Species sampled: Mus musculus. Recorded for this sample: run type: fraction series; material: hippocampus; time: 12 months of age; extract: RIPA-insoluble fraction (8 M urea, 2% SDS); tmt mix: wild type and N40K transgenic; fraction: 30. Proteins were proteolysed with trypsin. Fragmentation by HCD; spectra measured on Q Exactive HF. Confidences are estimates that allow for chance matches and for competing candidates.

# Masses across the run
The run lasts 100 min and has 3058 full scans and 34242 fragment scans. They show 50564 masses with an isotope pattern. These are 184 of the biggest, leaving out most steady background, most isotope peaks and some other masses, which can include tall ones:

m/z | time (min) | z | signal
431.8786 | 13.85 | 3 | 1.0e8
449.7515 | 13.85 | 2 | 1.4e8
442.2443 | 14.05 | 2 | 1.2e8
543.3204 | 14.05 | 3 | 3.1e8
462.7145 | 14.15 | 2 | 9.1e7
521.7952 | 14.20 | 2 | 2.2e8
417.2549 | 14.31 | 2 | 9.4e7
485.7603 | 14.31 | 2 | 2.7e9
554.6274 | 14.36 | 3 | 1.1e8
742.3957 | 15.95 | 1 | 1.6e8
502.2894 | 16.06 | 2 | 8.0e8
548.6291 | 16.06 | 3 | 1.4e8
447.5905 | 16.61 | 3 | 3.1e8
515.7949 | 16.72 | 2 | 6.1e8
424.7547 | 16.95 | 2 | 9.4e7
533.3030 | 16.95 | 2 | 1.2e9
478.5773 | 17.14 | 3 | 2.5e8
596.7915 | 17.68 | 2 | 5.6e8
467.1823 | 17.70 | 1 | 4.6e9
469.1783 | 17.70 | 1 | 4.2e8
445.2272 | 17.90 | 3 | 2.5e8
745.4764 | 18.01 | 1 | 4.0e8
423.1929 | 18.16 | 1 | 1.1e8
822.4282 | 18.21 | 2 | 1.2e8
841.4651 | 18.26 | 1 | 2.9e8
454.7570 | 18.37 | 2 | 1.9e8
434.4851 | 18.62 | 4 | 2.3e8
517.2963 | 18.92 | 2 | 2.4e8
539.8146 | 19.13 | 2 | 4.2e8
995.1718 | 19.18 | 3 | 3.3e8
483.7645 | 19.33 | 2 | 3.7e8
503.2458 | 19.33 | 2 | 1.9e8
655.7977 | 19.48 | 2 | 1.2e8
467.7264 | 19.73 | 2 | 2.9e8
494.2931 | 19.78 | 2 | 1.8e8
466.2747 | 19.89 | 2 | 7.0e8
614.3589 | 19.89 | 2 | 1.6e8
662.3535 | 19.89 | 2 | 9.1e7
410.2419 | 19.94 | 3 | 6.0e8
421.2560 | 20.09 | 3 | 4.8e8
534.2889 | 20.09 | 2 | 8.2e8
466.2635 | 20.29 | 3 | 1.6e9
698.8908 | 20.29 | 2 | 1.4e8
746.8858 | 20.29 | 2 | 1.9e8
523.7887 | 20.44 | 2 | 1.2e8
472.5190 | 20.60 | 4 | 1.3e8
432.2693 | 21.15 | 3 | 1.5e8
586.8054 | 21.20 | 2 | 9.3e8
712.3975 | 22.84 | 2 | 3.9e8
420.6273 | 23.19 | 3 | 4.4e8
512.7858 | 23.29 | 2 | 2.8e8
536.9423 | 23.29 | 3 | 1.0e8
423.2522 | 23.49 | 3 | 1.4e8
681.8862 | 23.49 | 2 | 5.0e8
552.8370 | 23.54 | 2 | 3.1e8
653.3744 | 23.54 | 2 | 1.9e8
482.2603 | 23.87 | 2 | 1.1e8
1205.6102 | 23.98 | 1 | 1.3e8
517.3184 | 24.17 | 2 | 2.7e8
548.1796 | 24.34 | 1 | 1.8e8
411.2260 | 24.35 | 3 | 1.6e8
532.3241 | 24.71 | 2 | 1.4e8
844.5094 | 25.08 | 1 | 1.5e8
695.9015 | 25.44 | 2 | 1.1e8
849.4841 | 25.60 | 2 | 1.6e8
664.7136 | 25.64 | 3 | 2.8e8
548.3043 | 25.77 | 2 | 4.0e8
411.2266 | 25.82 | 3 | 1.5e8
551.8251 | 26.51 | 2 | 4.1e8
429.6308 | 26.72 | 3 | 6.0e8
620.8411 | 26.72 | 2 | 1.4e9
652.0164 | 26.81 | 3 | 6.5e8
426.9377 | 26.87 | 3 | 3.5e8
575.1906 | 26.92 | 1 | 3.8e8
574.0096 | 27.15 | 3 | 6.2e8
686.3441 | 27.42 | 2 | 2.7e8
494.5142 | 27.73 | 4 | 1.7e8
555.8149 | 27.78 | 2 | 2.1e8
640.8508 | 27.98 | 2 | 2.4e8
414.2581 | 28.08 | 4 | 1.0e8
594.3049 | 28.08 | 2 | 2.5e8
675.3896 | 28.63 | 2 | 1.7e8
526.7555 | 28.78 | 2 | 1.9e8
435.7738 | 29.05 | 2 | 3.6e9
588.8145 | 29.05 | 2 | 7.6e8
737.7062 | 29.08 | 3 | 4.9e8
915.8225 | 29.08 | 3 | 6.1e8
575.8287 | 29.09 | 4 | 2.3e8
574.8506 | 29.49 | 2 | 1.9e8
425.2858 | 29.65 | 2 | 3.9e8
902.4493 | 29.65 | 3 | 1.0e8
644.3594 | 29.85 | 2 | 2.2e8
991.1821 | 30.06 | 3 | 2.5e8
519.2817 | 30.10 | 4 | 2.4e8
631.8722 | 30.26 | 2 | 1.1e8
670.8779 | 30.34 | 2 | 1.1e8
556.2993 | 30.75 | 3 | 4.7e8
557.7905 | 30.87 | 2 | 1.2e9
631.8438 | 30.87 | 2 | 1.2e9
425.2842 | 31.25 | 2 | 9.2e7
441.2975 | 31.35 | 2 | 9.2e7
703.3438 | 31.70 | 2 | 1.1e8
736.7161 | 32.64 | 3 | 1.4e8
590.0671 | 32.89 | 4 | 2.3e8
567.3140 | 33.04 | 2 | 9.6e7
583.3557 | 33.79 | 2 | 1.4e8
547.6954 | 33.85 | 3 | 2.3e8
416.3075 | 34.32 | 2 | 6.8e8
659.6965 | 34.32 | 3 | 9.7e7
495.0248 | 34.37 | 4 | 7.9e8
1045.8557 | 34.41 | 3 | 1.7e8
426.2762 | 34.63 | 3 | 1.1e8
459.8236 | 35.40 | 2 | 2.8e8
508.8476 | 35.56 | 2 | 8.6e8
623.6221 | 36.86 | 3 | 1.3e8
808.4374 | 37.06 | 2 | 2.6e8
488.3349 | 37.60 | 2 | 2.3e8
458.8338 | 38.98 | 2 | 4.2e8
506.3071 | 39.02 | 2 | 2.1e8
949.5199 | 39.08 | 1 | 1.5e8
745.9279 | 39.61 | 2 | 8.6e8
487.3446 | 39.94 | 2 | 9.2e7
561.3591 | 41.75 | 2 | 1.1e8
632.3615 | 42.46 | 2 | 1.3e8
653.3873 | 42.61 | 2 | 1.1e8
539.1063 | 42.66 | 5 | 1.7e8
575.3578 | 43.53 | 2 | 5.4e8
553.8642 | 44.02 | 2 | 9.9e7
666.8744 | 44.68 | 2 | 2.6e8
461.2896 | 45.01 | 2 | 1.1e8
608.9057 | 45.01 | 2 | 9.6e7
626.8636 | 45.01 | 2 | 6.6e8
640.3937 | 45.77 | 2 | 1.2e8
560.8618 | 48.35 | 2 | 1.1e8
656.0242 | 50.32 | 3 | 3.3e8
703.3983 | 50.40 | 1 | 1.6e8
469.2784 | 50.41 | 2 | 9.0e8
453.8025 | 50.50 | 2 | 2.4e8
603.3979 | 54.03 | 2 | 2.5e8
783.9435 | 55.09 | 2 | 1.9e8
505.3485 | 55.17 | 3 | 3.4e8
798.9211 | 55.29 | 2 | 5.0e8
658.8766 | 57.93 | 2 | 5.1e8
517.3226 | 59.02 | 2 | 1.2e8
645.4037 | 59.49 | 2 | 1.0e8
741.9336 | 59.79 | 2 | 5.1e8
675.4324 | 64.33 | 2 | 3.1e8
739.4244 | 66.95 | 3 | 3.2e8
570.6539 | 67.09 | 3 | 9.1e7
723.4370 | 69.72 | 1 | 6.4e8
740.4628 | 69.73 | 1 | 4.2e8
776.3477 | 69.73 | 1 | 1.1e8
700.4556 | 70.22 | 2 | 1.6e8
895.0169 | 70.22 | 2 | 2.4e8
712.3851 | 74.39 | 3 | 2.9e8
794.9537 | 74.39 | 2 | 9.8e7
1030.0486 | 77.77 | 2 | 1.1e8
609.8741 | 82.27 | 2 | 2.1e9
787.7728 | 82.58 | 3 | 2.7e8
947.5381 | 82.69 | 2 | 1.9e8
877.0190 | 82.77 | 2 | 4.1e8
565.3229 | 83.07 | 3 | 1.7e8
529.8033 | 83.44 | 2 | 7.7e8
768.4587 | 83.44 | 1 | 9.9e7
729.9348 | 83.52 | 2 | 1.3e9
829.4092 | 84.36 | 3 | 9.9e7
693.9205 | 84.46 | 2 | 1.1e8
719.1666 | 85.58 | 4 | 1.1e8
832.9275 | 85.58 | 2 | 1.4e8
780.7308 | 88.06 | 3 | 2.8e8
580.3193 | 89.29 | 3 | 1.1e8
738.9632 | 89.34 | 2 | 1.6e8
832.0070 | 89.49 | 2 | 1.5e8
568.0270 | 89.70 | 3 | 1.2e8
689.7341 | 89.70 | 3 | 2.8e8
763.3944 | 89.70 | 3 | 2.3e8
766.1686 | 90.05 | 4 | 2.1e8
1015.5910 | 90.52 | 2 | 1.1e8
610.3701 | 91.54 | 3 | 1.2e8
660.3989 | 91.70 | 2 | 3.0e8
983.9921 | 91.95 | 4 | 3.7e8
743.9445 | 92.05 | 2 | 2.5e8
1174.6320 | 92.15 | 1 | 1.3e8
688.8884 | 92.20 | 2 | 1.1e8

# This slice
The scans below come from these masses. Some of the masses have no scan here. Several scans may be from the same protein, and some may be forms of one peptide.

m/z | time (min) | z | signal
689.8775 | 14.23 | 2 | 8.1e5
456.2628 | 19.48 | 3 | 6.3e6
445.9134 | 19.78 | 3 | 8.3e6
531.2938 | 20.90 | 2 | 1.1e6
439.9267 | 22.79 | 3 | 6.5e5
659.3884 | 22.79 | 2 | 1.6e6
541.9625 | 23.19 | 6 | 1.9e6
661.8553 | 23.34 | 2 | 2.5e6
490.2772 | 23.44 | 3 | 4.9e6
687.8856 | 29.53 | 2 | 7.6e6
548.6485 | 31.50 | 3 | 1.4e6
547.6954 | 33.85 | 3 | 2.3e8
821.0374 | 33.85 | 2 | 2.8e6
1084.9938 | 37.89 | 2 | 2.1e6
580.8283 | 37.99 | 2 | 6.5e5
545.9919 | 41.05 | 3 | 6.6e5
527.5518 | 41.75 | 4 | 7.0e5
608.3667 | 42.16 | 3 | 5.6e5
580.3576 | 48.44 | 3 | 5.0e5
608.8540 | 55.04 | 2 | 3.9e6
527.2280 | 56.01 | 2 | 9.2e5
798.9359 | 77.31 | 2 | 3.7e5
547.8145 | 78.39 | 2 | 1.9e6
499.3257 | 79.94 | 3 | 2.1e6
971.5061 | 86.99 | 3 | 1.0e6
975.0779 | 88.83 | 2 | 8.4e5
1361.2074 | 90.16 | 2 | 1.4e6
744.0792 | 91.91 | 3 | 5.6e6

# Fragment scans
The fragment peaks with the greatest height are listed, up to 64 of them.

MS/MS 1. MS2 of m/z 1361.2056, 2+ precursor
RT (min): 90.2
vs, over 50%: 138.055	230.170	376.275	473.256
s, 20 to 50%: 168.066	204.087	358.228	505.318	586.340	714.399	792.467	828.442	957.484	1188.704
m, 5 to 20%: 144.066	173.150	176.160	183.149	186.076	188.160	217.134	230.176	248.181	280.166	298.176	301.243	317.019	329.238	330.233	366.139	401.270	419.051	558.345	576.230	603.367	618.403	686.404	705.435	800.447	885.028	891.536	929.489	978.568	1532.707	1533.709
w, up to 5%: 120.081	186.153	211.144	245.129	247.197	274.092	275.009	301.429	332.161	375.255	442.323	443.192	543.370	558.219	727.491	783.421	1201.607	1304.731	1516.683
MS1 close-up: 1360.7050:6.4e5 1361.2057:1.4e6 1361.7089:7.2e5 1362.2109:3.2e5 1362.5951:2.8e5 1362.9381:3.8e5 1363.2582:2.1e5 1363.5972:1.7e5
Suggested sequence: [TMT6plex]-QDLQNEPFSEDPLSVSSLEK[TMT6plex] isolated at M+1 (0.99)
Source protein: Serine/threonine-protein kinase LMTK2 (Lmtk2, Q3TYD6)
Labelled peaks:
| m/z | ion |
|---|---|
| 120.08 | imm F |
| 183.15 | PL-28 internal |
| 211.14 | PL internal |
| 217.13 | PF-28 internal |
| 230.17 | tag ion |
| 245.13 | PF internal |
| 280.17 | PLS-18 internal |
| 298.18 | PLS internal |
| 330.23 | a1 |
| 332.16 | PFS internal |
| 358.23 | b1 |
| 376.28 | y1 |
| 473.26 | b2 |
| 505.32 | y2 |
| 558.35 | a3 |
| 576.23 | PFSED internal |
| 586.34 | b3 |
| 618.40 | y3 |
| 686.40 | a4 |
| 705.44 | y4 |
| 714.40 | b4 |
| 792.47 | y5 |
| 800.45 | a5 |
| 828.44 | b5 |
| 891.54 | y6 |
| 929.49 | a6 |
| 957.48 | b6 |
| 978.57 | y7 |
| 1188.70 | y9 |
| 1201.61 | b8 |
| 1532.71 | b11 |
| 1533.71 | b11 iso1 |

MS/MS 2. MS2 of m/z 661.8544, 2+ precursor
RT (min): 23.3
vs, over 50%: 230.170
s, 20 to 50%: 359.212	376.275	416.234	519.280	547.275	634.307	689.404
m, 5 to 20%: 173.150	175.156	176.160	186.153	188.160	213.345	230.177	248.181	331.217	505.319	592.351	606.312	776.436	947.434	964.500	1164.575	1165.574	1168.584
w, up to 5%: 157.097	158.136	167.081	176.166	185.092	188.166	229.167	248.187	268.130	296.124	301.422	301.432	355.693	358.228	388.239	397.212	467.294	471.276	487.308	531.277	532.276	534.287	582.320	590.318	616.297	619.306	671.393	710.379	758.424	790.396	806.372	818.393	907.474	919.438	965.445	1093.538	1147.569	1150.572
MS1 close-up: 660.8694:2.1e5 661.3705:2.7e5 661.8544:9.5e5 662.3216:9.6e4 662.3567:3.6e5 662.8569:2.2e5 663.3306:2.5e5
Suggested sequence: [TMT6plex]-EGMSPSEK[TMT6plex] (0.99)
Source protein: Traf2 and NCK-interacting protein kinase (Tnik, P83510)
Labelled peaks:
| m/z | ion |
|---|---|
| 157.10 | SP-28 internal |
| 167.08 | SP-18 internal |
| 185.09 | SP internal |
| 230.17 | tag ion |
| 331.22 | a1 |
| 359.21 | b1 |
| 376.28 | y1 |
| 388.24 | a2 |
| 416.23 | b2 |
| 487.31 | y2-18 |
| 505.32 | y2 |
| 519.28 | a3 |
| 547.28 | b3 |
| 592.35 | y3 |
| 606.31 | a4 |
| 616.30 | b4-18 |
| 634.31 | b4 |
| 671.39 | y4-18 |
| 689.40 | y4 |
| 758.42 | y5-18 |
| 776.44 | y5 |
| 790.40 | a6 |
| 818.39 | b6 |
| 907.47 | y6 |
| 919.44 | a7 |
| 947.43 | b7 |
| 964.50 | y7 |

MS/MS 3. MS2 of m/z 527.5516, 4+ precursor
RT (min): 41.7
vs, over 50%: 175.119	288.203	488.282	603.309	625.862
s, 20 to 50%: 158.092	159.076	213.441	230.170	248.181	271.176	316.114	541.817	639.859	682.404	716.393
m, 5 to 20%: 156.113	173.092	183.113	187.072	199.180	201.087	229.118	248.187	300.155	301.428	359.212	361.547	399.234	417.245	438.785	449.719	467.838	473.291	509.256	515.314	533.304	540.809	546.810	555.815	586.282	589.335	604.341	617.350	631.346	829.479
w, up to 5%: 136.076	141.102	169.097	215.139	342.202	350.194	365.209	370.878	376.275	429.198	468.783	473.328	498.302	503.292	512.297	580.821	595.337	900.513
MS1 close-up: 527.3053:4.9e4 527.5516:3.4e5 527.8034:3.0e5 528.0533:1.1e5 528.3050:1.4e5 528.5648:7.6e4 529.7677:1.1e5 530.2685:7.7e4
Suggested sequence: [TMT6plex]-ERPRPASSPALLDAELR (0.99)
Source protein: E3 ubiquitin-protein ligase NEURL1B (Neurl1b, Q0MW30)
Labelled peaks:
| m/z | ion |
|---|---|
| 141.10 | PA-28 internal |
| 158.09 | y1-17 |
| 159.08 | AS internal |
| 169.10 | PA internal |
| 173.09 | AE-28 internal |
| 175.12 | y1 |
| 187.07 | DA internal |
| 201.09 | AE internal |
| 229.12 | LD internal |
| 230.17 | tag ion |
| 271.18 | y2-17 |
| 288.20 | y2 |
| 300.16 | LDA internal |
| 316.11 | DAE internal |
| 342.20 | LLD internal |
| 359.21 | b1 |
| 370.88 | b8^3 |
| 399.23 | y3-18 |
| 417.25 | y3 |
| 429.20 | LDAE internal |
| 468.78 | b6^2 |
| 488.28 | y4 |
| 503.29 | b7-18^2 |
| 512.30 | b7^2 |
| 515.31 | b2 |
| 546.81 | b8-18^2 |
| 555.82 | b8^2 |
| 586.28 | y5-17 |
| 595.34 | b3-17 |
| 603.31 | y5 |
| 604.34 | b9^2 |
| 631.35 | b10-17^2 |
| 639.86 | b10^2 |
| 716.39 | y6 |
| 829.48 | y7 |
| 900.51 | y8 |

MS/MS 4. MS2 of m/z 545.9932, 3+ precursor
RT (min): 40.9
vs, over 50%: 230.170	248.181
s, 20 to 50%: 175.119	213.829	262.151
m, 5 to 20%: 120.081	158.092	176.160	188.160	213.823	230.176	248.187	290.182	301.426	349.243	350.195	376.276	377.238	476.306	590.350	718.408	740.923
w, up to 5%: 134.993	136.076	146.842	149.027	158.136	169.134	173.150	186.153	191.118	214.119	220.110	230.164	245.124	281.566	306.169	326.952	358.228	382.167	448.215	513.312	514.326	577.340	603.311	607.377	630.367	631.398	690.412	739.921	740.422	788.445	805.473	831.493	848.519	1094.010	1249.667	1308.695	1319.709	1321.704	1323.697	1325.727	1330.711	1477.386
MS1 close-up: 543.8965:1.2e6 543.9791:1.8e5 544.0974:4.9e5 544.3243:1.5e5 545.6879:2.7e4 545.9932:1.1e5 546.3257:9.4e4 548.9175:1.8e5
Suggested sequence: [TMT6plex]-FVNQLK[TMT6plex]GESR (0.99)
Source protein: MICOS complex subunit Mic60 (Immt, Q8CAQ8)
Labelled peaks:
| m/z | ion |
|---|---|
| 120.08 | imm F |
| 158.09 | y1-17 |
| 175.12 | y1 |
| 230.17 | tag ion |
| 245.12 | y2-17 |
| 262.15 | y2 |
| 349.24 | a1 |
| 377.24 | b1 |
| 448.22 | y4 |
| 476.31 | b2 |
| 590.35 | b3 |
| 630.37 | y9^2 |
| 690.41 | a4 |
| 718.41 | b4 |
| 788.45 | y5-17 |
| 805.47 | y5 |
| 831.49 | b5 |

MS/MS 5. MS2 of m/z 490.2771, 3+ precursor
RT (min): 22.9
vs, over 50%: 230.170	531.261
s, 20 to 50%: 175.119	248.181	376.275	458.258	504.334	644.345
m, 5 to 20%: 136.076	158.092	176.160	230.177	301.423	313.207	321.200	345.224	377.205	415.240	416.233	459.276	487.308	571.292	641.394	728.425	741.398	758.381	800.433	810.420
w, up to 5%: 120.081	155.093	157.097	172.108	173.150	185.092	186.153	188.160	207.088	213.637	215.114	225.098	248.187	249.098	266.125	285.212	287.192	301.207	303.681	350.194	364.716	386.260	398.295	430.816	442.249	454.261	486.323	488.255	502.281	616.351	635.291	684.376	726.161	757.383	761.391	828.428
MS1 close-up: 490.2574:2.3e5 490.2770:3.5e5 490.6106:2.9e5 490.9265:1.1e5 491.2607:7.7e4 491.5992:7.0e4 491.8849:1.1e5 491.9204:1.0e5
Suggested sequence: [TMT6plex]-ADDLPSHQK[TMT6plex] (0.99)
Source protein: Serine/threonine-protein kinase LMTK2 (Lmtk2, Q3TYD6)
Labelled peaks:
| m/z | ion |
|---|---|
| 157.10 | PS-28 internal |
| 185.09 | PS internal |
| 207.09 | SH-18 internal |
| 225.10 | SH internal |
| 230.17 | tag ion |
| 266.13 | HQ internal |
| 301.21 | b1 |
| 321.20 | y3^2 |
| 364.72 | y4^2 |
| 376.28 | y1 |
| 416.23 | b2 |
| 486.32 | y2-18 |
| 487.31 | y2-17 |
| 504.33 | y2 |
| 531.26 | b3 |
| 616.35 | a4 |
| 641.39 | y3 |
| 644.35 | b4 |
| 728.43 | y4 |
| 741.40 | b5 |
| 800.43 | a6 |
| 810.42 | b6-18 |
| 828.43 | b6 |

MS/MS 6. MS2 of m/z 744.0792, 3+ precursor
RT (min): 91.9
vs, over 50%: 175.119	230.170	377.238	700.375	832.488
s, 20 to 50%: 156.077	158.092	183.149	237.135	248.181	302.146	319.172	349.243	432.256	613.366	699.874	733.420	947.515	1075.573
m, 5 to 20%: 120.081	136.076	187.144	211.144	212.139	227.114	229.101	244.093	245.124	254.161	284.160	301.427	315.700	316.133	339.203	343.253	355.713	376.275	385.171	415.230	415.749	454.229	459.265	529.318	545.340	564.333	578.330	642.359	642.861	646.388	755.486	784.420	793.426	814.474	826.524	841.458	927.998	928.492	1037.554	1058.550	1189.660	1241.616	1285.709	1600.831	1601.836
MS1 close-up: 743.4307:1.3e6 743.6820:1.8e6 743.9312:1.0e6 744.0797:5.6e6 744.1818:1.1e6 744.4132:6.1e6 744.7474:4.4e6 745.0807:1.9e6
Suggested sequence: [TMT6plex]-FPRPMSPLQDVSTIIGSR (0.99)
Source protein: RAB11-binding protein RELCH (Relch, Q148V7)
Labelled peaks:
| m/z | ion |
|---|---|
| 120.08 | imm F |
| 158.09 | y1-17 |
| 175.12 | y1 |
| 183.15 | PL-28 internal |
| 211.14 | PL internal |
| 229.10 | PM internal |
| 230.17 | tag ion |
| 244.09 | QD internal |
| 245.12 | y2-17 |
| 254.16 | PR internal |
| 302.15 | y3-17 |
| 315.70 | b3^2 |
| 316.13 | PMS internal |
| 319.17 | y3 |
| 339.20 | PLQ internal |
| 349.24 | a1 |
| 355.71 | b4-17^2 |
| 377.24 | b1 |
| 415.23 | y4-17 |
| 432.26 | y4 |
| 454.23 | PLQD internal |
| 545.34 | y5 |
| 578.33 | b8^2 |
| 613.37 | b3-17 |
| 642.36 | b9^2 |
| 642.86 | b9^2 iso1 |
| 646.39 | y6 |
| 699.87 | b10^2 |
| 700.38 | b10^2 iso1 |
| 733.42 | y7 |
| 814.47 | y8-18 |
| 832.49 | y8 |
| 841.46 | b5-17 |
| 928.49 | b6-17 |
| 947.52 | y9 |
| 1058.55 | y10-17 |
| 1075.57 | y10 |
| 1285.71 | y12 |
| 1600.83 | y15 |
| 1601.84 | y15 iso1 |

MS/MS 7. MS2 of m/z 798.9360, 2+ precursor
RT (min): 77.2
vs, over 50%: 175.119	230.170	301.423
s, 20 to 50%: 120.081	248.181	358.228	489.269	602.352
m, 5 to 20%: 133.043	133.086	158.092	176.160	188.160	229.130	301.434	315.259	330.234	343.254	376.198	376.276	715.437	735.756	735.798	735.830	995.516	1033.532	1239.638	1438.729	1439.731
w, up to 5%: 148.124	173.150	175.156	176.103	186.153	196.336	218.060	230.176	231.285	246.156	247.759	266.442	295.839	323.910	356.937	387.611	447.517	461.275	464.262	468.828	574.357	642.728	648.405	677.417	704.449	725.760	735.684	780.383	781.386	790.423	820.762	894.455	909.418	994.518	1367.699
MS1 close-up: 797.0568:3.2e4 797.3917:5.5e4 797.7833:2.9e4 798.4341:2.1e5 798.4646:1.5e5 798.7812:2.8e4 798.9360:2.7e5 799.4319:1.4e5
Suggested sequence: [TMT6plex]-QMILTGC[Carbamidomethyl]VAFAR isolated at M+1 (0.99)
Source protein: RAB11-binding protein RELCH (Relch, Q148V7)
Labelled peaks:
| m/z | ion |
|---|---|
| 120.08 | imm F |
| 133.04 | imm C(cam) |
| 158.09 | y1-17 |
| 175.12 | y1 |
| 229.13 | y2-17 |
| 230.17 | tag ion |
| 246.16 | y2 |
| 330.23 | a1 |
| 358.23 | b1 |
| 376.20 | y3-17 |
| 461.28 | a2 |
| 464.26 | y4 |
| 489.27 | b2 |
| 574.36 | a3 |
| 602.35 | b3 |
| 715.44 | b4 |
| 780.38 | y7 |
| 781.39 | y7 iso1 |
| 994.52 | y9 |
| 995.52 | y9 iso1 |
| 1033.53 | b7 |

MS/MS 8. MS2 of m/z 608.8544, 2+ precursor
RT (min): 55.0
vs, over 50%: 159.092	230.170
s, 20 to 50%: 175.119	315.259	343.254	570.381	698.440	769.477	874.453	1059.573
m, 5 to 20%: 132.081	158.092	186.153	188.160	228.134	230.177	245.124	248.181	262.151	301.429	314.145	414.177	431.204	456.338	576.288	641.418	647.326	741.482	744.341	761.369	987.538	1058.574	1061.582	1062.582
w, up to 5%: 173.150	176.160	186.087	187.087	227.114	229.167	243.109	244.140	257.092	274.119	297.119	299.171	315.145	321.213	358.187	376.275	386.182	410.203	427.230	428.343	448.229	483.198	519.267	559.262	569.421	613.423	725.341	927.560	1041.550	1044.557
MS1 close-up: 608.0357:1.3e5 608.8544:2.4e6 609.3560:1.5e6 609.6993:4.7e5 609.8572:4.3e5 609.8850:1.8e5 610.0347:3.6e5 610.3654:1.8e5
Suggested sequence: [TMT6plex]-ILNAGAWSR (0.99)
Source protein: Cullin-5 (Cul5, Q9D5V5)
Labelled peaks:
| m/z | ion |
|---|---|
| 158.09 | y1-17 |
| 159.09 | imm W |
| 175.12 | y1 |
| 186.09 | NA internal |
| 228.13 | LN internal |
| 230.17 | tag ion |
| 243.11 | NAG internal |
| 244.14 | y2-18 |
| 245.12 | y2-17 |
| 262.15 | y2 |
| 274.12 | WS internal |
| 299.17 | LNA internal |
| 314.15 | NAGA internal |
| 315.15 | GAW internal |
| 315.26 | a1 |
| 343.25 | b1 |
| 386.18 | AGAW internal |
| 428.34 | a2 |
| 431.20 | y3-17 |
| 448.23 | y3 |
| 456.34 | b2 |
| 519.27 | y4 |
| 559.26 | y5-17 |
| 570.38 | b3 |
| 576.29 | y5 |
| 613.42 | a4 |
| 641.42 | b4 |
| 647.33 | y6 |
| 698.44 | b5 |
| 741.48 | a6 |
| 744.34 | y7-17 |
| 761.37 | y7 |
| 769.48 | b6 |
| 874.45 | y8 |

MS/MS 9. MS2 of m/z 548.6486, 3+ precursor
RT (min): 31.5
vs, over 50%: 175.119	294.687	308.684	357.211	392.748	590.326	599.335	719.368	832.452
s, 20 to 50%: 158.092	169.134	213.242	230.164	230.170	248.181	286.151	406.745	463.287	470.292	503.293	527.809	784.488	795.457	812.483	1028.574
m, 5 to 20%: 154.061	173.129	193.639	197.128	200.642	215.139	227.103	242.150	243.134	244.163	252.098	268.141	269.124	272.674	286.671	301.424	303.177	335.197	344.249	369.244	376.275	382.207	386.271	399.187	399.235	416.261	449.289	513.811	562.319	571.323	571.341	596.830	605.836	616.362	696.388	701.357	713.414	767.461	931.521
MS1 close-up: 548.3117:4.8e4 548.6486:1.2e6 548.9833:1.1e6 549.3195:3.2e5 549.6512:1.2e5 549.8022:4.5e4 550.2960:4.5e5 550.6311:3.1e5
Suggested sequence: [TMT6plex]-RTEPVLESSLQR (0.99)
Source protein: Traf2 and NCK-interacting protein kinase (Tnik, P83510)
Labelled peaks:
| m/z | ion |
|---|---|
| 158.09 | y1-17 |
| 169.13 | PV-28 internal |
| 175.12 | y1 |
| 193.64 | b1^2 |
| 197.13 | PV internal |
| 215.14 | LE-28 internal |
| 227.10 | EP internal |
| 230.17 | tag ion |
| 242.15 | LQ internal |
| 243.13 | LE internal |
| 244.16 | b2^2 |
| 286.15 | y2-17 |
| 303.18 | y2 |
| 308.68 | b3^2 |
| 357.21 | b4^2 |
| 386.27 | b1 |
| 399.24 | y3-17 |
| 406.75 | b5^2 |
| 416.26 | y3 |
| 463.29 | b6^2 |
| 470.29 | b2-17 |
| 503.29 | y4 |
| 527.81 | b7^2 |
| 562.32 | b8-18^2 |
| 571.32 | b8^2 |
| 590.33 | y5 |
| 599.34 | b3-17 |
| 605.84 | b9-18^2 |
| 616.36 | b3 |
| 696.39 | b4-17 |
| 701.36 | y6-18 |
| 713.41 | b4 |
| 719.37 | y6 |
| 784.49 | a5 |
| 795.46 | b5-17 |
| 812.48 | b5 |
| 832.45 | y7 |
| 931.52 | y8 |
| 1028.57 | y9 |

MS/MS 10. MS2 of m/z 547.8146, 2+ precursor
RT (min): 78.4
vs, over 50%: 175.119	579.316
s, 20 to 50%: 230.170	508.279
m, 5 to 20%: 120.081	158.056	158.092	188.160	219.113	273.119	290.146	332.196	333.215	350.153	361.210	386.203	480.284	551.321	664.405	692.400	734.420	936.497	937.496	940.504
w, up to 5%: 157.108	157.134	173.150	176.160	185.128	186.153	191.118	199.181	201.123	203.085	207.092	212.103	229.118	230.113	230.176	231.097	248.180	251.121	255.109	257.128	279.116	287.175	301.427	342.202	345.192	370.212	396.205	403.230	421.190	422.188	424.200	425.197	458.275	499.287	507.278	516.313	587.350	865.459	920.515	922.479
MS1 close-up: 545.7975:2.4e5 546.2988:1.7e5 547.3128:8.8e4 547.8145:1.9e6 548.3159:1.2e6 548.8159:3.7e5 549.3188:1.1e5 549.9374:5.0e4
Suggested sequence: [TMT6plex]-MFAILDR (0.99)
Source protein: Exocyst complex component 3 (Exoc3, Q6KAR6)
Labelled peaks:
| m/z | ion |
|---|---|
| 120.08 | imm F |
| 157.11 | y1-18 |
| 157.13 | AI-28 internal |
| 158.09 | y1-17 |
| 175.12 | y1 |
| 185.13 | AI internal |
| 191.12 | FA-28 internal |
| 201.12 | LD-28 internal |
| 219.11 | FA internal |
| 229.12 | LD internal |
| 230.17 | tag ion |
| 273.12 | y2-17 |
| 290.15 | y2 |
| 332.20 | FAI internal |
| 333.22 | a1 |
| 342.20 | ILD internal |
| 361.21 | b1 |
| 386.20 | y3-17 |
| 403.23 | y3 |
| 480.28 | a2 |
| 499.29 | y4-17 |
| 508.28 | b2 |
| 516.31 | y4 |
| 551.32 | a3 |
| 579.32 | b3 |
| 587.35 | y5 |
| 664.41 | a4 |
| 692.40 | b4 |
| 734.42 | y6 |
| 920.52 | b6 |

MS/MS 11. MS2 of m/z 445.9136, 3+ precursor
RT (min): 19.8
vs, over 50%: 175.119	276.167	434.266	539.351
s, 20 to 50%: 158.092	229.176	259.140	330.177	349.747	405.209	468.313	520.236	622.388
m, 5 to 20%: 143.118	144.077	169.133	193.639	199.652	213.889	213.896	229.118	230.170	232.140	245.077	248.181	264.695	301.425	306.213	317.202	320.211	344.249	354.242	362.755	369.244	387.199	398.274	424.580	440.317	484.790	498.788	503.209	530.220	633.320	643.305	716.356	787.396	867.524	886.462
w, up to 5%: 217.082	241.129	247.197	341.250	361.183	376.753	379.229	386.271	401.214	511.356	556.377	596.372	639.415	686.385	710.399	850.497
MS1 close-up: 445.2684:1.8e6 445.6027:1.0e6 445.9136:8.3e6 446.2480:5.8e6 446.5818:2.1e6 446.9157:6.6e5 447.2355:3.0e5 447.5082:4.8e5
Suggested sequence: [TMT6plex]-RVAM[Oxidation]IDETR (0.99)
Source protein: MICOS complex subunit Mic60 (Immt, Q8CAQ8)
Labelled peaks:
| m/z | ion |
|---|---|
| 158.09 | y1-17 |
| 175.12 | y1 |
| 193.64 | b1^2 |
| 217.08 | DE-28 internal |
| 229.12 | ID internal |
| 230.17 | tag ion |
| 245.08 | DE internal |
| 259.14 | y2-17 |
| 276.17 | y2 |
| 386.27 | b1 |
| 387.20 | y3-18 |
| 405.21 | y3 |
| 424.58 | parent-64^3 |
| 468.31 | b2-17 |
| 503.21 | y4-17 |
| 520.24 | y4 |
| 539.35 | b3-17 |
| 556.38 | b3 |
| 633.32 | y5 |
| 639.42 | b4-64 |
| 686.39 | b4-17 |
| 716.36 | y6-64 |
| 787.40 | y7-64 |
| 867.52 | b6-64 |
| 886.46 | y8-64 |

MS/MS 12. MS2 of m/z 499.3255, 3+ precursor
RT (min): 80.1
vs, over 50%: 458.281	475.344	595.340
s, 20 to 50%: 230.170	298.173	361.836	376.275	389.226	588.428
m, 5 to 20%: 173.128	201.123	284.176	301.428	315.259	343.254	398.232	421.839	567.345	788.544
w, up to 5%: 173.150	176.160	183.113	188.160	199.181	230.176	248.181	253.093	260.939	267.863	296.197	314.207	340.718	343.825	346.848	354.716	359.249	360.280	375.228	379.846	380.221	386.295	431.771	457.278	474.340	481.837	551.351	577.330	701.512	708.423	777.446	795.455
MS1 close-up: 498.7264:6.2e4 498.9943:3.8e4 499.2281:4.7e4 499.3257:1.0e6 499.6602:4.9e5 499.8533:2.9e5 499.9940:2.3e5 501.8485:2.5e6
Suggested sequence: [TMT6plex]-IDHLSLIVK[TMT6plex] (0.99)
Source protein: Protein FAM81A (Fam81a, Q3UXZ6)
Labelled peaks:
| m/z | ion |
|---|---|
| 173.13 | LS-28 internal |
| 183.11 | LS-18 internal |
| 201.12 | LS internal |
| 230.17 | tag ion |
| 253.09 | DH internal |
| 296.20 | LSL-18 internal |
| 298.17 | b3^2 |
| 314.21 | LSL internal |
| 315.26 | a1 |
| 343.25 | b1 |
| 354.72 | b4^2 |
| 359.25 | y1-17 |
| 376.28 | y1 |
| 389.23 | b5-18^2 |
| 398.23 | b5^2 |
| 458.28 | b2 |
| 475.34 | y2 |
| 567.35 | a3 |
| 577.33 | b3-18 |
| 588.43 | y3 |
| 595.34 | b3 |
| 701.51 | y4 |
| 708.42 | b4 |
| 777.45 | b5-18 |
| 788.54 | y5 |
| 795.46 | b5 |

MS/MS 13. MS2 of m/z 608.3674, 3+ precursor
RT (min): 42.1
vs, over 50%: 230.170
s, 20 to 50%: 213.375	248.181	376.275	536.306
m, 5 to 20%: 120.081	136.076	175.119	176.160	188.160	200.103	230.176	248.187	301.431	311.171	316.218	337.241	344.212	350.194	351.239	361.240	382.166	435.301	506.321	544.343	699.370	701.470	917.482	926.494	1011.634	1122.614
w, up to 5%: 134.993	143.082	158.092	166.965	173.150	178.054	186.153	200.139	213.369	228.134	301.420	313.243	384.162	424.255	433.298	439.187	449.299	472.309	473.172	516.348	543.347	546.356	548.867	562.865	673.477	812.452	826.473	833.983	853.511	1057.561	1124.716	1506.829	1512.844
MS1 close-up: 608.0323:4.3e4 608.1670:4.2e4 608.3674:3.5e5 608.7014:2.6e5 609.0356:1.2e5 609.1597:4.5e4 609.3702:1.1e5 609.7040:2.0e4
Suggested sequence: [TMT6plex]-NK[TMT6plex]PVNLYC[Carbamidomethyl]K[TMT6plex] (0.99)
Source protein: Netrin receptor UNC5C (Unc5c, O08747)
Labelled peaks:
| m/z | ion |
|---|---|
| 136.08 | imm Y |
| 230.17 | tag ion |
| 311.17 | PVN internal |
| 316.22 | a1 |
| 344.21 | b1 |
| 351.24 | b2^2 |
| 376.28 | y1 |
| 424.26 | PVNL internal |
| 449.30 | b4^2 |
| 506.32 | b5^2 |
| 536.31 | y2 |
| 562.87 | b6^2 |
| 673.48 | a2 |
| 699.37 | y3 |
| 701.47 | b2 |
| 812.45 | y4 |
| 926.49 | y5 |
| 1011.63 | b5 |
| 1122.61 | y7 |
| 1124.72 | b6 |

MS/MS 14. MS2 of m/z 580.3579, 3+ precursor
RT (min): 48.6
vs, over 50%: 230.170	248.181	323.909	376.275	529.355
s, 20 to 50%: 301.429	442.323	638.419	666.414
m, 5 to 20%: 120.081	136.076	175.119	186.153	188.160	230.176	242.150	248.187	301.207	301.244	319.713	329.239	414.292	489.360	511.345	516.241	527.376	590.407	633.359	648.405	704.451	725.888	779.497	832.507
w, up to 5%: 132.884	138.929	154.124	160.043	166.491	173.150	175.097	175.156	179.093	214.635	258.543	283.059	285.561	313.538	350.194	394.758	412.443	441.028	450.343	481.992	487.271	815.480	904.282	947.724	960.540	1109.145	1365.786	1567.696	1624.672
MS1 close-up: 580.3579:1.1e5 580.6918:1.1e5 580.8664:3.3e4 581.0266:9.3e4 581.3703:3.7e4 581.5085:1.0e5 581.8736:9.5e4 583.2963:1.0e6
Suggested sequence: [TMT6plex]-VLSHLQQNTLK[TMT6plex] (0.99)
Source protein: Probable ATP-dependent RNA helicase DDX56 (Ddx56, Q9D0R4)
Labelled peaks:
| m/z | ion |
|---|---|
| 230.17 | tag ion |
| 301.24 | a1 |
| 329.24 | b1 |
| 376.28 | y1 |
| 442.32 | b2 |
| 489.36 | y2 |
| 511.35 | b3-18 |
| 529.36 | b3 |
| 590.41 | y3 |
| 638.42 | a4 |
| 648.41 | b4-18 |
| 666.41 | b4 |
| 704.45 | y4 |
| 779.50 | b5 |
| 815.48 | y5-17 |
| 832.51 | y5 |

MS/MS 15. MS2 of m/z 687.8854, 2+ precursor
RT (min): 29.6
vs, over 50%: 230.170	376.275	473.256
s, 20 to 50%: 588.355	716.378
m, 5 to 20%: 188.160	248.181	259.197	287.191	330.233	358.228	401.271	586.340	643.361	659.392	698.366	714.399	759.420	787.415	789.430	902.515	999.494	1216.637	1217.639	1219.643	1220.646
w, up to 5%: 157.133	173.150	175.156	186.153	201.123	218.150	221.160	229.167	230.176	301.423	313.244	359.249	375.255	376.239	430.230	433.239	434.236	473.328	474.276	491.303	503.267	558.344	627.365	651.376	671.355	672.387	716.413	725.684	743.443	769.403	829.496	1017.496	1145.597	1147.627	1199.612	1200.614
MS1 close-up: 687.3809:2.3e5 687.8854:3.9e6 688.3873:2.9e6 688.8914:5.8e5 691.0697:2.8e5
Suggested sequence: none found

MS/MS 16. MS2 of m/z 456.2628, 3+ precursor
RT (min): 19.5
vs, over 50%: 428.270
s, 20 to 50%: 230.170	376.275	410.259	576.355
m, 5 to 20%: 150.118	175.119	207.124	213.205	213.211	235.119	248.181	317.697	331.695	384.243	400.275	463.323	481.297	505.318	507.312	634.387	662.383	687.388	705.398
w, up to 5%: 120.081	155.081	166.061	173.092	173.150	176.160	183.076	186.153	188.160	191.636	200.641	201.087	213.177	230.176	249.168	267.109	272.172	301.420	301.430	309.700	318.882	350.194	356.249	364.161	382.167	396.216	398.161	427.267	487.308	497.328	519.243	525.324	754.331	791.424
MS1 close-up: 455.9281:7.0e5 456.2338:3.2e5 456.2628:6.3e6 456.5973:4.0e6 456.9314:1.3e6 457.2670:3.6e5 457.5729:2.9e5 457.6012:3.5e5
Suggested sequence: [TMT6plex]-PTPHEAEK[TMT6plex] (0.99)
Source protein: Regulator of G-protein signaling 19 (Rgs19, Q9CX84)
Labelled peaks:
| m/z | ion |
|---|---|
| 173.09 | EA-28 internal |
| 183.08 | EA-18 internal |
| 201.09 | EA internal |
| 207.12 | PH-28 internal |
| 230.17 | tag ion |
| 235.12 | PH internal |
| 267.11 | HE internal |
| 331.70 | b4^2 |
| 364.16 | PHE internal |
| 376.28 | y1 |
| 396.22 | b5^2 |
| 400.28 | a2 |
| 410.26 | b2-18 |
| 428.27 | b2 |
| 487.31 | y2-18 |
| 497.33 | a3 |
| 505.32 | y2 |
| 507.31 | b3-18 |
| 525.32 | b3 |
| 576.36 | y3 |
| 634.39 | a4 |
| 662.38 | b4 |
| 687.39 | y4-18 |
| 705.40 | y4 |
| 791.42 | b5 |

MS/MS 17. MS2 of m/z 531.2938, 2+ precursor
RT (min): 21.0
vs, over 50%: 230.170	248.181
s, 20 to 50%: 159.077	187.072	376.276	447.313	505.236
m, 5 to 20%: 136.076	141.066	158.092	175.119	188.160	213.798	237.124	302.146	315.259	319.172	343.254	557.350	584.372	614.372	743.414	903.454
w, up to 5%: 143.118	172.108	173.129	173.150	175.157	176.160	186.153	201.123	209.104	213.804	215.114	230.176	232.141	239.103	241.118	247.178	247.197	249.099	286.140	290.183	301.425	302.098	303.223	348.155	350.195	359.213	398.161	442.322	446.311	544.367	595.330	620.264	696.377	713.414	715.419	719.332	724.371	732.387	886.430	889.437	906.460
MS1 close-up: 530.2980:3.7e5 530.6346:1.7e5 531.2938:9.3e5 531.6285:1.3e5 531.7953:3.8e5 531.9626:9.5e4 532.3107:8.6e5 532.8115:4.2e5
Suggested sequence: [TMT6plex]-LVDGESGR (0.99)
Source protein: Protein Shroom2 (Shroom2, A2ALU4)
Labelled peaks:
| m/z | ion |
|---|---|
| 158.09 | y1-17 |
| 175.12 | y1 |
| 215.11 | y2-17 |
| 230.17 | tag ion |
| 232.14 | y2 |
| 302.10 | DGE internal |
| 302.15 | y3-17 |
| 315.26 | a1 |
| 319.17 | y3 |
| 343.25 | b1 |
| 442.32 | b2 |
| 505.24 | y5 |
| 557.35 | b3 |
| 614.37 | b4 |
| 620.26 | y6 |
| 715.42 | a5 |
| 719.33 | y7 |
| 743.41 | b5 |

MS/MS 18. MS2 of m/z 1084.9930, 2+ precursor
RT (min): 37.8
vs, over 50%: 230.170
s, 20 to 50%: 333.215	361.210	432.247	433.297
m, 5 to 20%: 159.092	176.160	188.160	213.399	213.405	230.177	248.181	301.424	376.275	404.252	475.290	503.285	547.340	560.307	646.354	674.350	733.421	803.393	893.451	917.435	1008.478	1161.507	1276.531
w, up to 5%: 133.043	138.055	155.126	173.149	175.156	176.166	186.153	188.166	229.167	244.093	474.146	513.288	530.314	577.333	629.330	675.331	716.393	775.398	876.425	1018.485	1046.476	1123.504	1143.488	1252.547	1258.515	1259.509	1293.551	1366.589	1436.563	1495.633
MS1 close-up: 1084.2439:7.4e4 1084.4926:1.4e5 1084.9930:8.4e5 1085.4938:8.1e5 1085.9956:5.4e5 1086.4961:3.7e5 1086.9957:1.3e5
Suggested sequence: [TMT6plex]-MAAGNENEDDC[Carbamidomethyl]WNGK[TMT6plex] (0.99)
Source protein: Glypican-4 (Gpc4, P51655)
Labelled peaks:
| m/z | ion |
|---|---|
| 133.04 | imm C(cam) |
| 159.09 | imm W |
| 230.17 | tag ion |
| 244.09 | NE internal |
| 333.22 | a1 |
| 361.21 | b1 |
| 376.28 | y1 |
| 404.25 | a2 |
| 432.25 | b2 |
| 433.30 | y2 |
| 474.15 | NEDD internal |
| 475.29 | a3 |
| 503.29 | b3 |
| 530.31 | y3-17 |
| 547.34 | y3 |
| 560.31 | b4 |
| 646.35 | a5 |
| 674.35 | b5 |
| 716.39 | y4-17 |
| 733.42 | y4 |
| 775.40 | a6 |
| 803.39 | b6 |
| 876.43 | y5-17 |
| 893.45 | y5 |
| 917.44 | b7 |
| 1008.48 | y6 |
| 1018.49 | a8 |
| 1046.48 | b8 |
| 1123.50 | y7 |
| 1143.49 | b9-18 |
| 1161.51 | b9 |
| 1252.55 | y8 |
| 1258.52 | b10-18 |
| 1259.51 | b10-17 |
| 1276.53 | b10 |
| 1366.59 | y9 |
| 1436.56 | b11 |
| 1495.63 | y10 |

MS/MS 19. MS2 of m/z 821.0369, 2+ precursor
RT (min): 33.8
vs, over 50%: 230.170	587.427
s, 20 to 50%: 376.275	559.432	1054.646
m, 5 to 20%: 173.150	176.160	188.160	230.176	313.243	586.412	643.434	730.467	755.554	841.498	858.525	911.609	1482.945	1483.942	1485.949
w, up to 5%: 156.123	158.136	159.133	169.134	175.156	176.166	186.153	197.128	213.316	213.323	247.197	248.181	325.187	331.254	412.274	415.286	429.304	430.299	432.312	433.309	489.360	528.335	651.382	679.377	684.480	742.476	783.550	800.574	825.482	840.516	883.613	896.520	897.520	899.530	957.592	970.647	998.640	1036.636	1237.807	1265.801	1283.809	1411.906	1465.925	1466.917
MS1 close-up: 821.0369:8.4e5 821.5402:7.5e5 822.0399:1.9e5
Suggested sequence: [TMT6plex]-K[TMT6plex]PVQSGPLK[TMT6plex] (0.99)
Source protein: MICOS complex subunit Mic60 (Immt, Q8CAQ8)
Labelled peaks:
| m/z | ion |
|---|---|
| 169.13 | PV-28 internal |
| 197.13 | PV internal |
| 230.17 | tag ion |
| 325.19 | PVQ internal |
| 376.28 | y1 |
| 489.36 | y2 |
| 528.34 | b6^2 |
| 559.43 | a1 |
| 586.41 | y3 |
| 587.43 | b1 |
| 643.43 | y4 |
| 684.48 | b2 |
| 730.47 | y5 |
| 755.55 | a3 |
| 783.55 | b3 |
| 840.52 | y6-18 |
| 841.50 | y6-17 |
| 858.53 | y6 |
| 883.61 | a4 |
| 911.61 | b4 |
| 957.59 | y7 |
| 970.65 | a5 |
| 998.64 | b5 |
| 1036.64 | y8-18 |
| 1054.65 | y8 |
| 1237.81 | a8 |
| 1265.80 | b8 |

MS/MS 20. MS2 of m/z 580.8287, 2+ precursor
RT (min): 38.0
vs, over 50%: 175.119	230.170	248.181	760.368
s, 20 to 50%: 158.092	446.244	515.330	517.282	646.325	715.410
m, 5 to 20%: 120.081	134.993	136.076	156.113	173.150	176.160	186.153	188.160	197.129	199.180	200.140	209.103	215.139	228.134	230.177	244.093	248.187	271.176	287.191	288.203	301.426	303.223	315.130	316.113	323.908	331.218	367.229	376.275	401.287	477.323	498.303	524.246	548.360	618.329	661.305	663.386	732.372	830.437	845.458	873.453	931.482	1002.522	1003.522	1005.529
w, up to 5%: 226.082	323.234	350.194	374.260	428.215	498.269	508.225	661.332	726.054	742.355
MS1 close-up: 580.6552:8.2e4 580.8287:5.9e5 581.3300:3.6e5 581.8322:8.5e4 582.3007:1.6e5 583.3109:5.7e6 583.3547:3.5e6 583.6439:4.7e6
Suggested sequence: [TMT6plex]-TDAENLLR (0.99)
Source protein: SH2 domain-containing adapter protein F (Shf, Q8CG80)
Labelled peaks:
| m/z | ion |
|---|---|
| 158.09 | y1-17 |
| 175.12 | y1 |
| 200.14 | NL-28 internal |
| 226.08 | EN-18 internal |
| 228.13 | NL internal |
| 230.17 | tag ion |
| 244.09 | EN internal |
| 271.18 | y2-17 |
| 288.20 | y2 |
| 303.22 | a1 |
| 315.13 | AEN internal |
| 316.11 | DAE internal |
| 331.22 | b1 |
| 401.29 | y3 |
| 428.22 | AENL internal |
| 446.24 | b2 |
| 498.30 | y4-17 |
| 515.33 | y4 |
| 517.28 | b3 |
| 618.33 | a4 |
| 646.33 | b4 |
| 715.41 | y6 |
| 732.37 | a5 |
| 742.36 | b5-18 |
| 760.37 | b5 |
| 830.44 | y7 |
| 845.46 | a6 |
| 873.45 | b6 |

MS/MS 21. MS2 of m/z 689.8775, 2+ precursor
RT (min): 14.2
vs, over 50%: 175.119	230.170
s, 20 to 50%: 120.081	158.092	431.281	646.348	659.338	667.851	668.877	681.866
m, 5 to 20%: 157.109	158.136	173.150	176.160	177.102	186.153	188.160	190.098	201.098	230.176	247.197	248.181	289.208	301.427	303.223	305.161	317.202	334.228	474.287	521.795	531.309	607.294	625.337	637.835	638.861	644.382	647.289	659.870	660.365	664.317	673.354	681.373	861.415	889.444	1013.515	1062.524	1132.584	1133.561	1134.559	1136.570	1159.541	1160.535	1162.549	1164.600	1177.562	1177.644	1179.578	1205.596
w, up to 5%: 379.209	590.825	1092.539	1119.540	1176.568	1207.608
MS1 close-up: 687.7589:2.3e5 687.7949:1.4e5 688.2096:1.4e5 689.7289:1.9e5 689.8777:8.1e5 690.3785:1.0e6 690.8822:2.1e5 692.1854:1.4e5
Suggested sequence: unassigned

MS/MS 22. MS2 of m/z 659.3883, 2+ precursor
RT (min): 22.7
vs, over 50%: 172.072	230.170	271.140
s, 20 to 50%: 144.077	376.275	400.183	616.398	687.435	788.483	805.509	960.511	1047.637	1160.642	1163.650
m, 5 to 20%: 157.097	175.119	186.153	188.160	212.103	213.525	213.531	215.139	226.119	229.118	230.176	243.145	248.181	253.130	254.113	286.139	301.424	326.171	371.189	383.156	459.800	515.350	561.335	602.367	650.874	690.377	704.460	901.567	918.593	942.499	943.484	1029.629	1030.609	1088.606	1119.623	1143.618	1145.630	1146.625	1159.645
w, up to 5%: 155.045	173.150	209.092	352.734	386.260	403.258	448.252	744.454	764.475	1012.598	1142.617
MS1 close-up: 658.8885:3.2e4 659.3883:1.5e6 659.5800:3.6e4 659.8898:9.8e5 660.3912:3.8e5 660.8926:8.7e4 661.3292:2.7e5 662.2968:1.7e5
Suggested sequence: NGVELTATRK[TMT6plex] (0.99)
Source protein: Neuroplastin (Nptn, P97300)
Labelled peaks:
| m/z | ion |
|---|---|
| 144.08 | a2 |
| 155.05 | b2-17 |
| 157.10 | GV internal |
| 172.07 | b2 |
| 215.14 | LT internal |
| 229.12 | VE internal |
| 230.17 | tag ion |
| 243.15 | a3 |
| 253.13 | b3-18 |
| 254.11 | b3-17 |
| 271.14 | b3 |
| 286.14 | GVE internal |
| 376.28 | y1 |
| 383.16 | b4-17 |
| 400.18 | b4 |
| 403.26 | y5^2 |
| 459.80 | y6^2 |
| 515.35 | y2-17 |
| 602.37 | y9^2 |
| 616.40 | y3-17 |
| 650.87 | parent-17^2 |
| 687.44 | y4-17 |
| 704.46 | y4 |
| 788.48 | y5-17 |
| 805.51 | y5 |
| 901.57 | y6-17 |
| 918.59 | y6 |
| 942.50 | b9 |
| 1029.63 | y7-18 |
| 1030.61 | y7-17 |
| 1047.64 | y7 |

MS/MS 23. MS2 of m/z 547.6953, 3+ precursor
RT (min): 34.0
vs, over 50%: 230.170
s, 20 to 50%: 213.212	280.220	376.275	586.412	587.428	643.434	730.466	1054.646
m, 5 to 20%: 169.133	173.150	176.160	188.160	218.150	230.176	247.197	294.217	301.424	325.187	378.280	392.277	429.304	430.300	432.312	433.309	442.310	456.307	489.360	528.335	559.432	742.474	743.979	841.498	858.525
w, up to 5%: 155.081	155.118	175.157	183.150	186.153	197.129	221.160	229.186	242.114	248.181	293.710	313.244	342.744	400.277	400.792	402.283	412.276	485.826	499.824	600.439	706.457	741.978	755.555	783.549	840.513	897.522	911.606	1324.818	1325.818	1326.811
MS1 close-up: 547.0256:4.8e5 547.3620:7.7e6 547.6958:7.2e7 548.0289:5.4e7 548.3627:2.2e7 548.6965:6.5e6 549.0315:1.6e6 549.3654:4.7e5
The same neutral mass as scan 19, in a different charge state and at about the same time. Shared peaks include scan 19's b6^2, y1, y2, y3, y4, y5, y6 and y8.
Suggested sequence: [TMT6plex]-K[TMT6plex]PVQSGPLK[TMT6plex] (0.99)
Source protein: MICOS complex subunit Mic60 (Immt, Q8CAQ8)
Labelled peaks:
| m/z | ion |
|---|---|
| 155.08 | GP internal |
| 169.13 | PV-28 internal |
| 197.13 | PV internal |
| 230.17 | tag ion |
| 242.11 | SGP internal |
| 293.71 | y3^2 |
| 294.22 | b1^2 |
| 325.19 | PVQ internal |
| 342.74 | b2^2 |
| 376.28 | y1 |
| 392.28 | b3^2 |
| 456.31 | b4^2 |
| 489.36 | y2 |
| 499.82 | b5^2 |
| 528.34 | b6^2 |
| 559.43 | a1 |
| 586.41 | y3 |
| 587.43 | b1 |
| 643.43 | y4 |
| 730.47 | y5 |
| 755.56 | a3 |
| 783.55 | b3 |
| 840.51 | y6-18 |
| 841.50 | y6-17 |
| 858.53 | y6 |
| 911.61 | b4 |
| 1054.65 | y8 |

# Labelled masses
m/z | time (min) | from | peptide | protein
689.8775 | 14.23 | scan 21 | unknown | -
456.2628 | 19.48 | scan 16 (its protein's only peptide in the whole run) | [TMT6plex]-PTPHEAEK[TMT6plex] | Rgs19 (rests on one peptide)
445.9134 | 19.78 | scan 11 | [TMT6plex]-RVAM[Oxidation]IDETR | Immt
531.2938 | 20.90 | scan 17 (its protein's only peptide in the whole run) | [TMT6plex]-LVDGESGR | Shroom2 (rests on one peptide)
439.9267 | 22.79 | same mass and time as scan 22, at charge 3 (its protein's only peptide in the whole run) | NGVELTATRK[TMT6plex] | Nptn (rests on one peptide)
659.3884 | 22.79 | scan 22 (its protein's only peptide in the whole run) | NGVELTATRK[TMT6plex] | Nptn (rests on one peptide)
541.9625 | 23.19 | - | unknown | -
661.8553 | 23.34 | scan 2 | [TMT6plex]-EGMSPSEK[TMT6plex] | Tnik
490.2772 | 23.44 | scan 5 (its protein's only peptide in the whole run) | [TMT6plex]-ADDLPSHQK[TMT6plex] | Lmtk2 (rests on one peptide)
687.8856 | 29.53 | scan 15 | unknown | -
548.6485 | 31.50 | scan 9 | [TMT6plex]-RTEPVLESSLQR | Tnik
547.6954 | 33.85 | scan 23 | [TMT6plex]-K[TMT6plex]PVQSGPLK[TMT6plex] | Immt
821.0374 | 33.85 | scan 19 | [TMT6plex]-K[TMT6plex]PVQSGPLK[TMT6plex] | Immt
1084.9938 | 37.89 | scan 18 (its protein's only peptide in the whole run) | [TMT6plex]-MAAGNENEDDC[Carbamidomethyl]WNGK[TMT6plex] | Gpc4 (rests on one peptide)
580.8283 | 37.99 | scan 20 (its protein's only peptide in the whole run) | [TMT6plex]-TDAENLLR | Shf (rests on one peptide)
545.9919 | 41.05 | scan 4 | [TMT6plex]-FVNQLK[TMT6plex]GESR | Immt
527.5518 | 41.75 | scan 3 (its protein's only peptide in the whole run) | [TMT6plex]-ERPRPASSPALLDAELR | Neurl1b (rests on one peptide)
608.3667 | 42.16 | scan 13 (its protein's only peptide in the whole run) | [TMT6plex]-NK[TMT6plex]PVNLYC[Carbamidomethyl]K[TMT6plex] | Unc5c (rests on one peptide)
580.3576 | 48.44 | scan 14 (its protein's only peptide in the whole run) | [TMT6plex]-VLSHLQQNTLK[TMT6plex] | Ddx56 (rests on one peptide)
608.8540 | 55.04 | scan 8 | [TMT6plex]-ILNAGAWSR | Cul5
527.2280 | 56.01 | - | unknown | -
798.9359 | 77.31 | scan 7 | [TMT6plex]-QMILTGC[Carbamidomethyl]VAFAR isolated at M+1 | Relch
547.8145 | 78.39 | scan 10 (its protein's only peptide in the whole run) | [TMT6plex]-MFAILDR | Exoc3 (rests on one peptide)
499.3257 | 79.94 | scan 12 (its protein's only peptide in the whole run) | [TMT6plex]-IDHLSLIVK[TMT6plex] | Fam81a (rests on one peptide)
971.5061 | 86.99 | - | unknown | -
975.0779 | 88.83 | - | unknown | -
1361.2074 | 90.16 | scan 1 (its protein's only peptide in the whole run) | [TMT6plex]-QDLQNEPFSEDPLSVSSLEK[TMT6plex] isolated at M+1 | Lmtk2 (rests on one peptide)
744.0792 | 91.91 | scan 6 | [TMT6plex]-FPRPMSPLQDVSTIIGSR | Relch

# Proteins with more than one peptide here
- Scans 1 and 5: 2 peptides of Serine/threonine-protein kinase LMTK2 (Lmtk2, Q3TYD6). These scans cover residues 626-634 and 892-911 of its 1471 residues.
- Scans 2 and 9: 2 peptides of Traf2 and NCK-interacting protein kinase (Tnik, P83510). These scans cover residues 494-501 and 684-695 of its 1323 residues.
- Scans 4, 11, 19 and 23: 3 peptides of MICOS complex subunit Mic60 (Immt, Q8CAQ8). These scans cover residues 102-110, 643-651 and 708-717 of its 757 residues.
- Scans 6 and 7: 2 peptides of RAB11-binding protein RELCH (Relch, Q148V7). These scans cover residues 579-590 and 787-804 of its 1216 residues.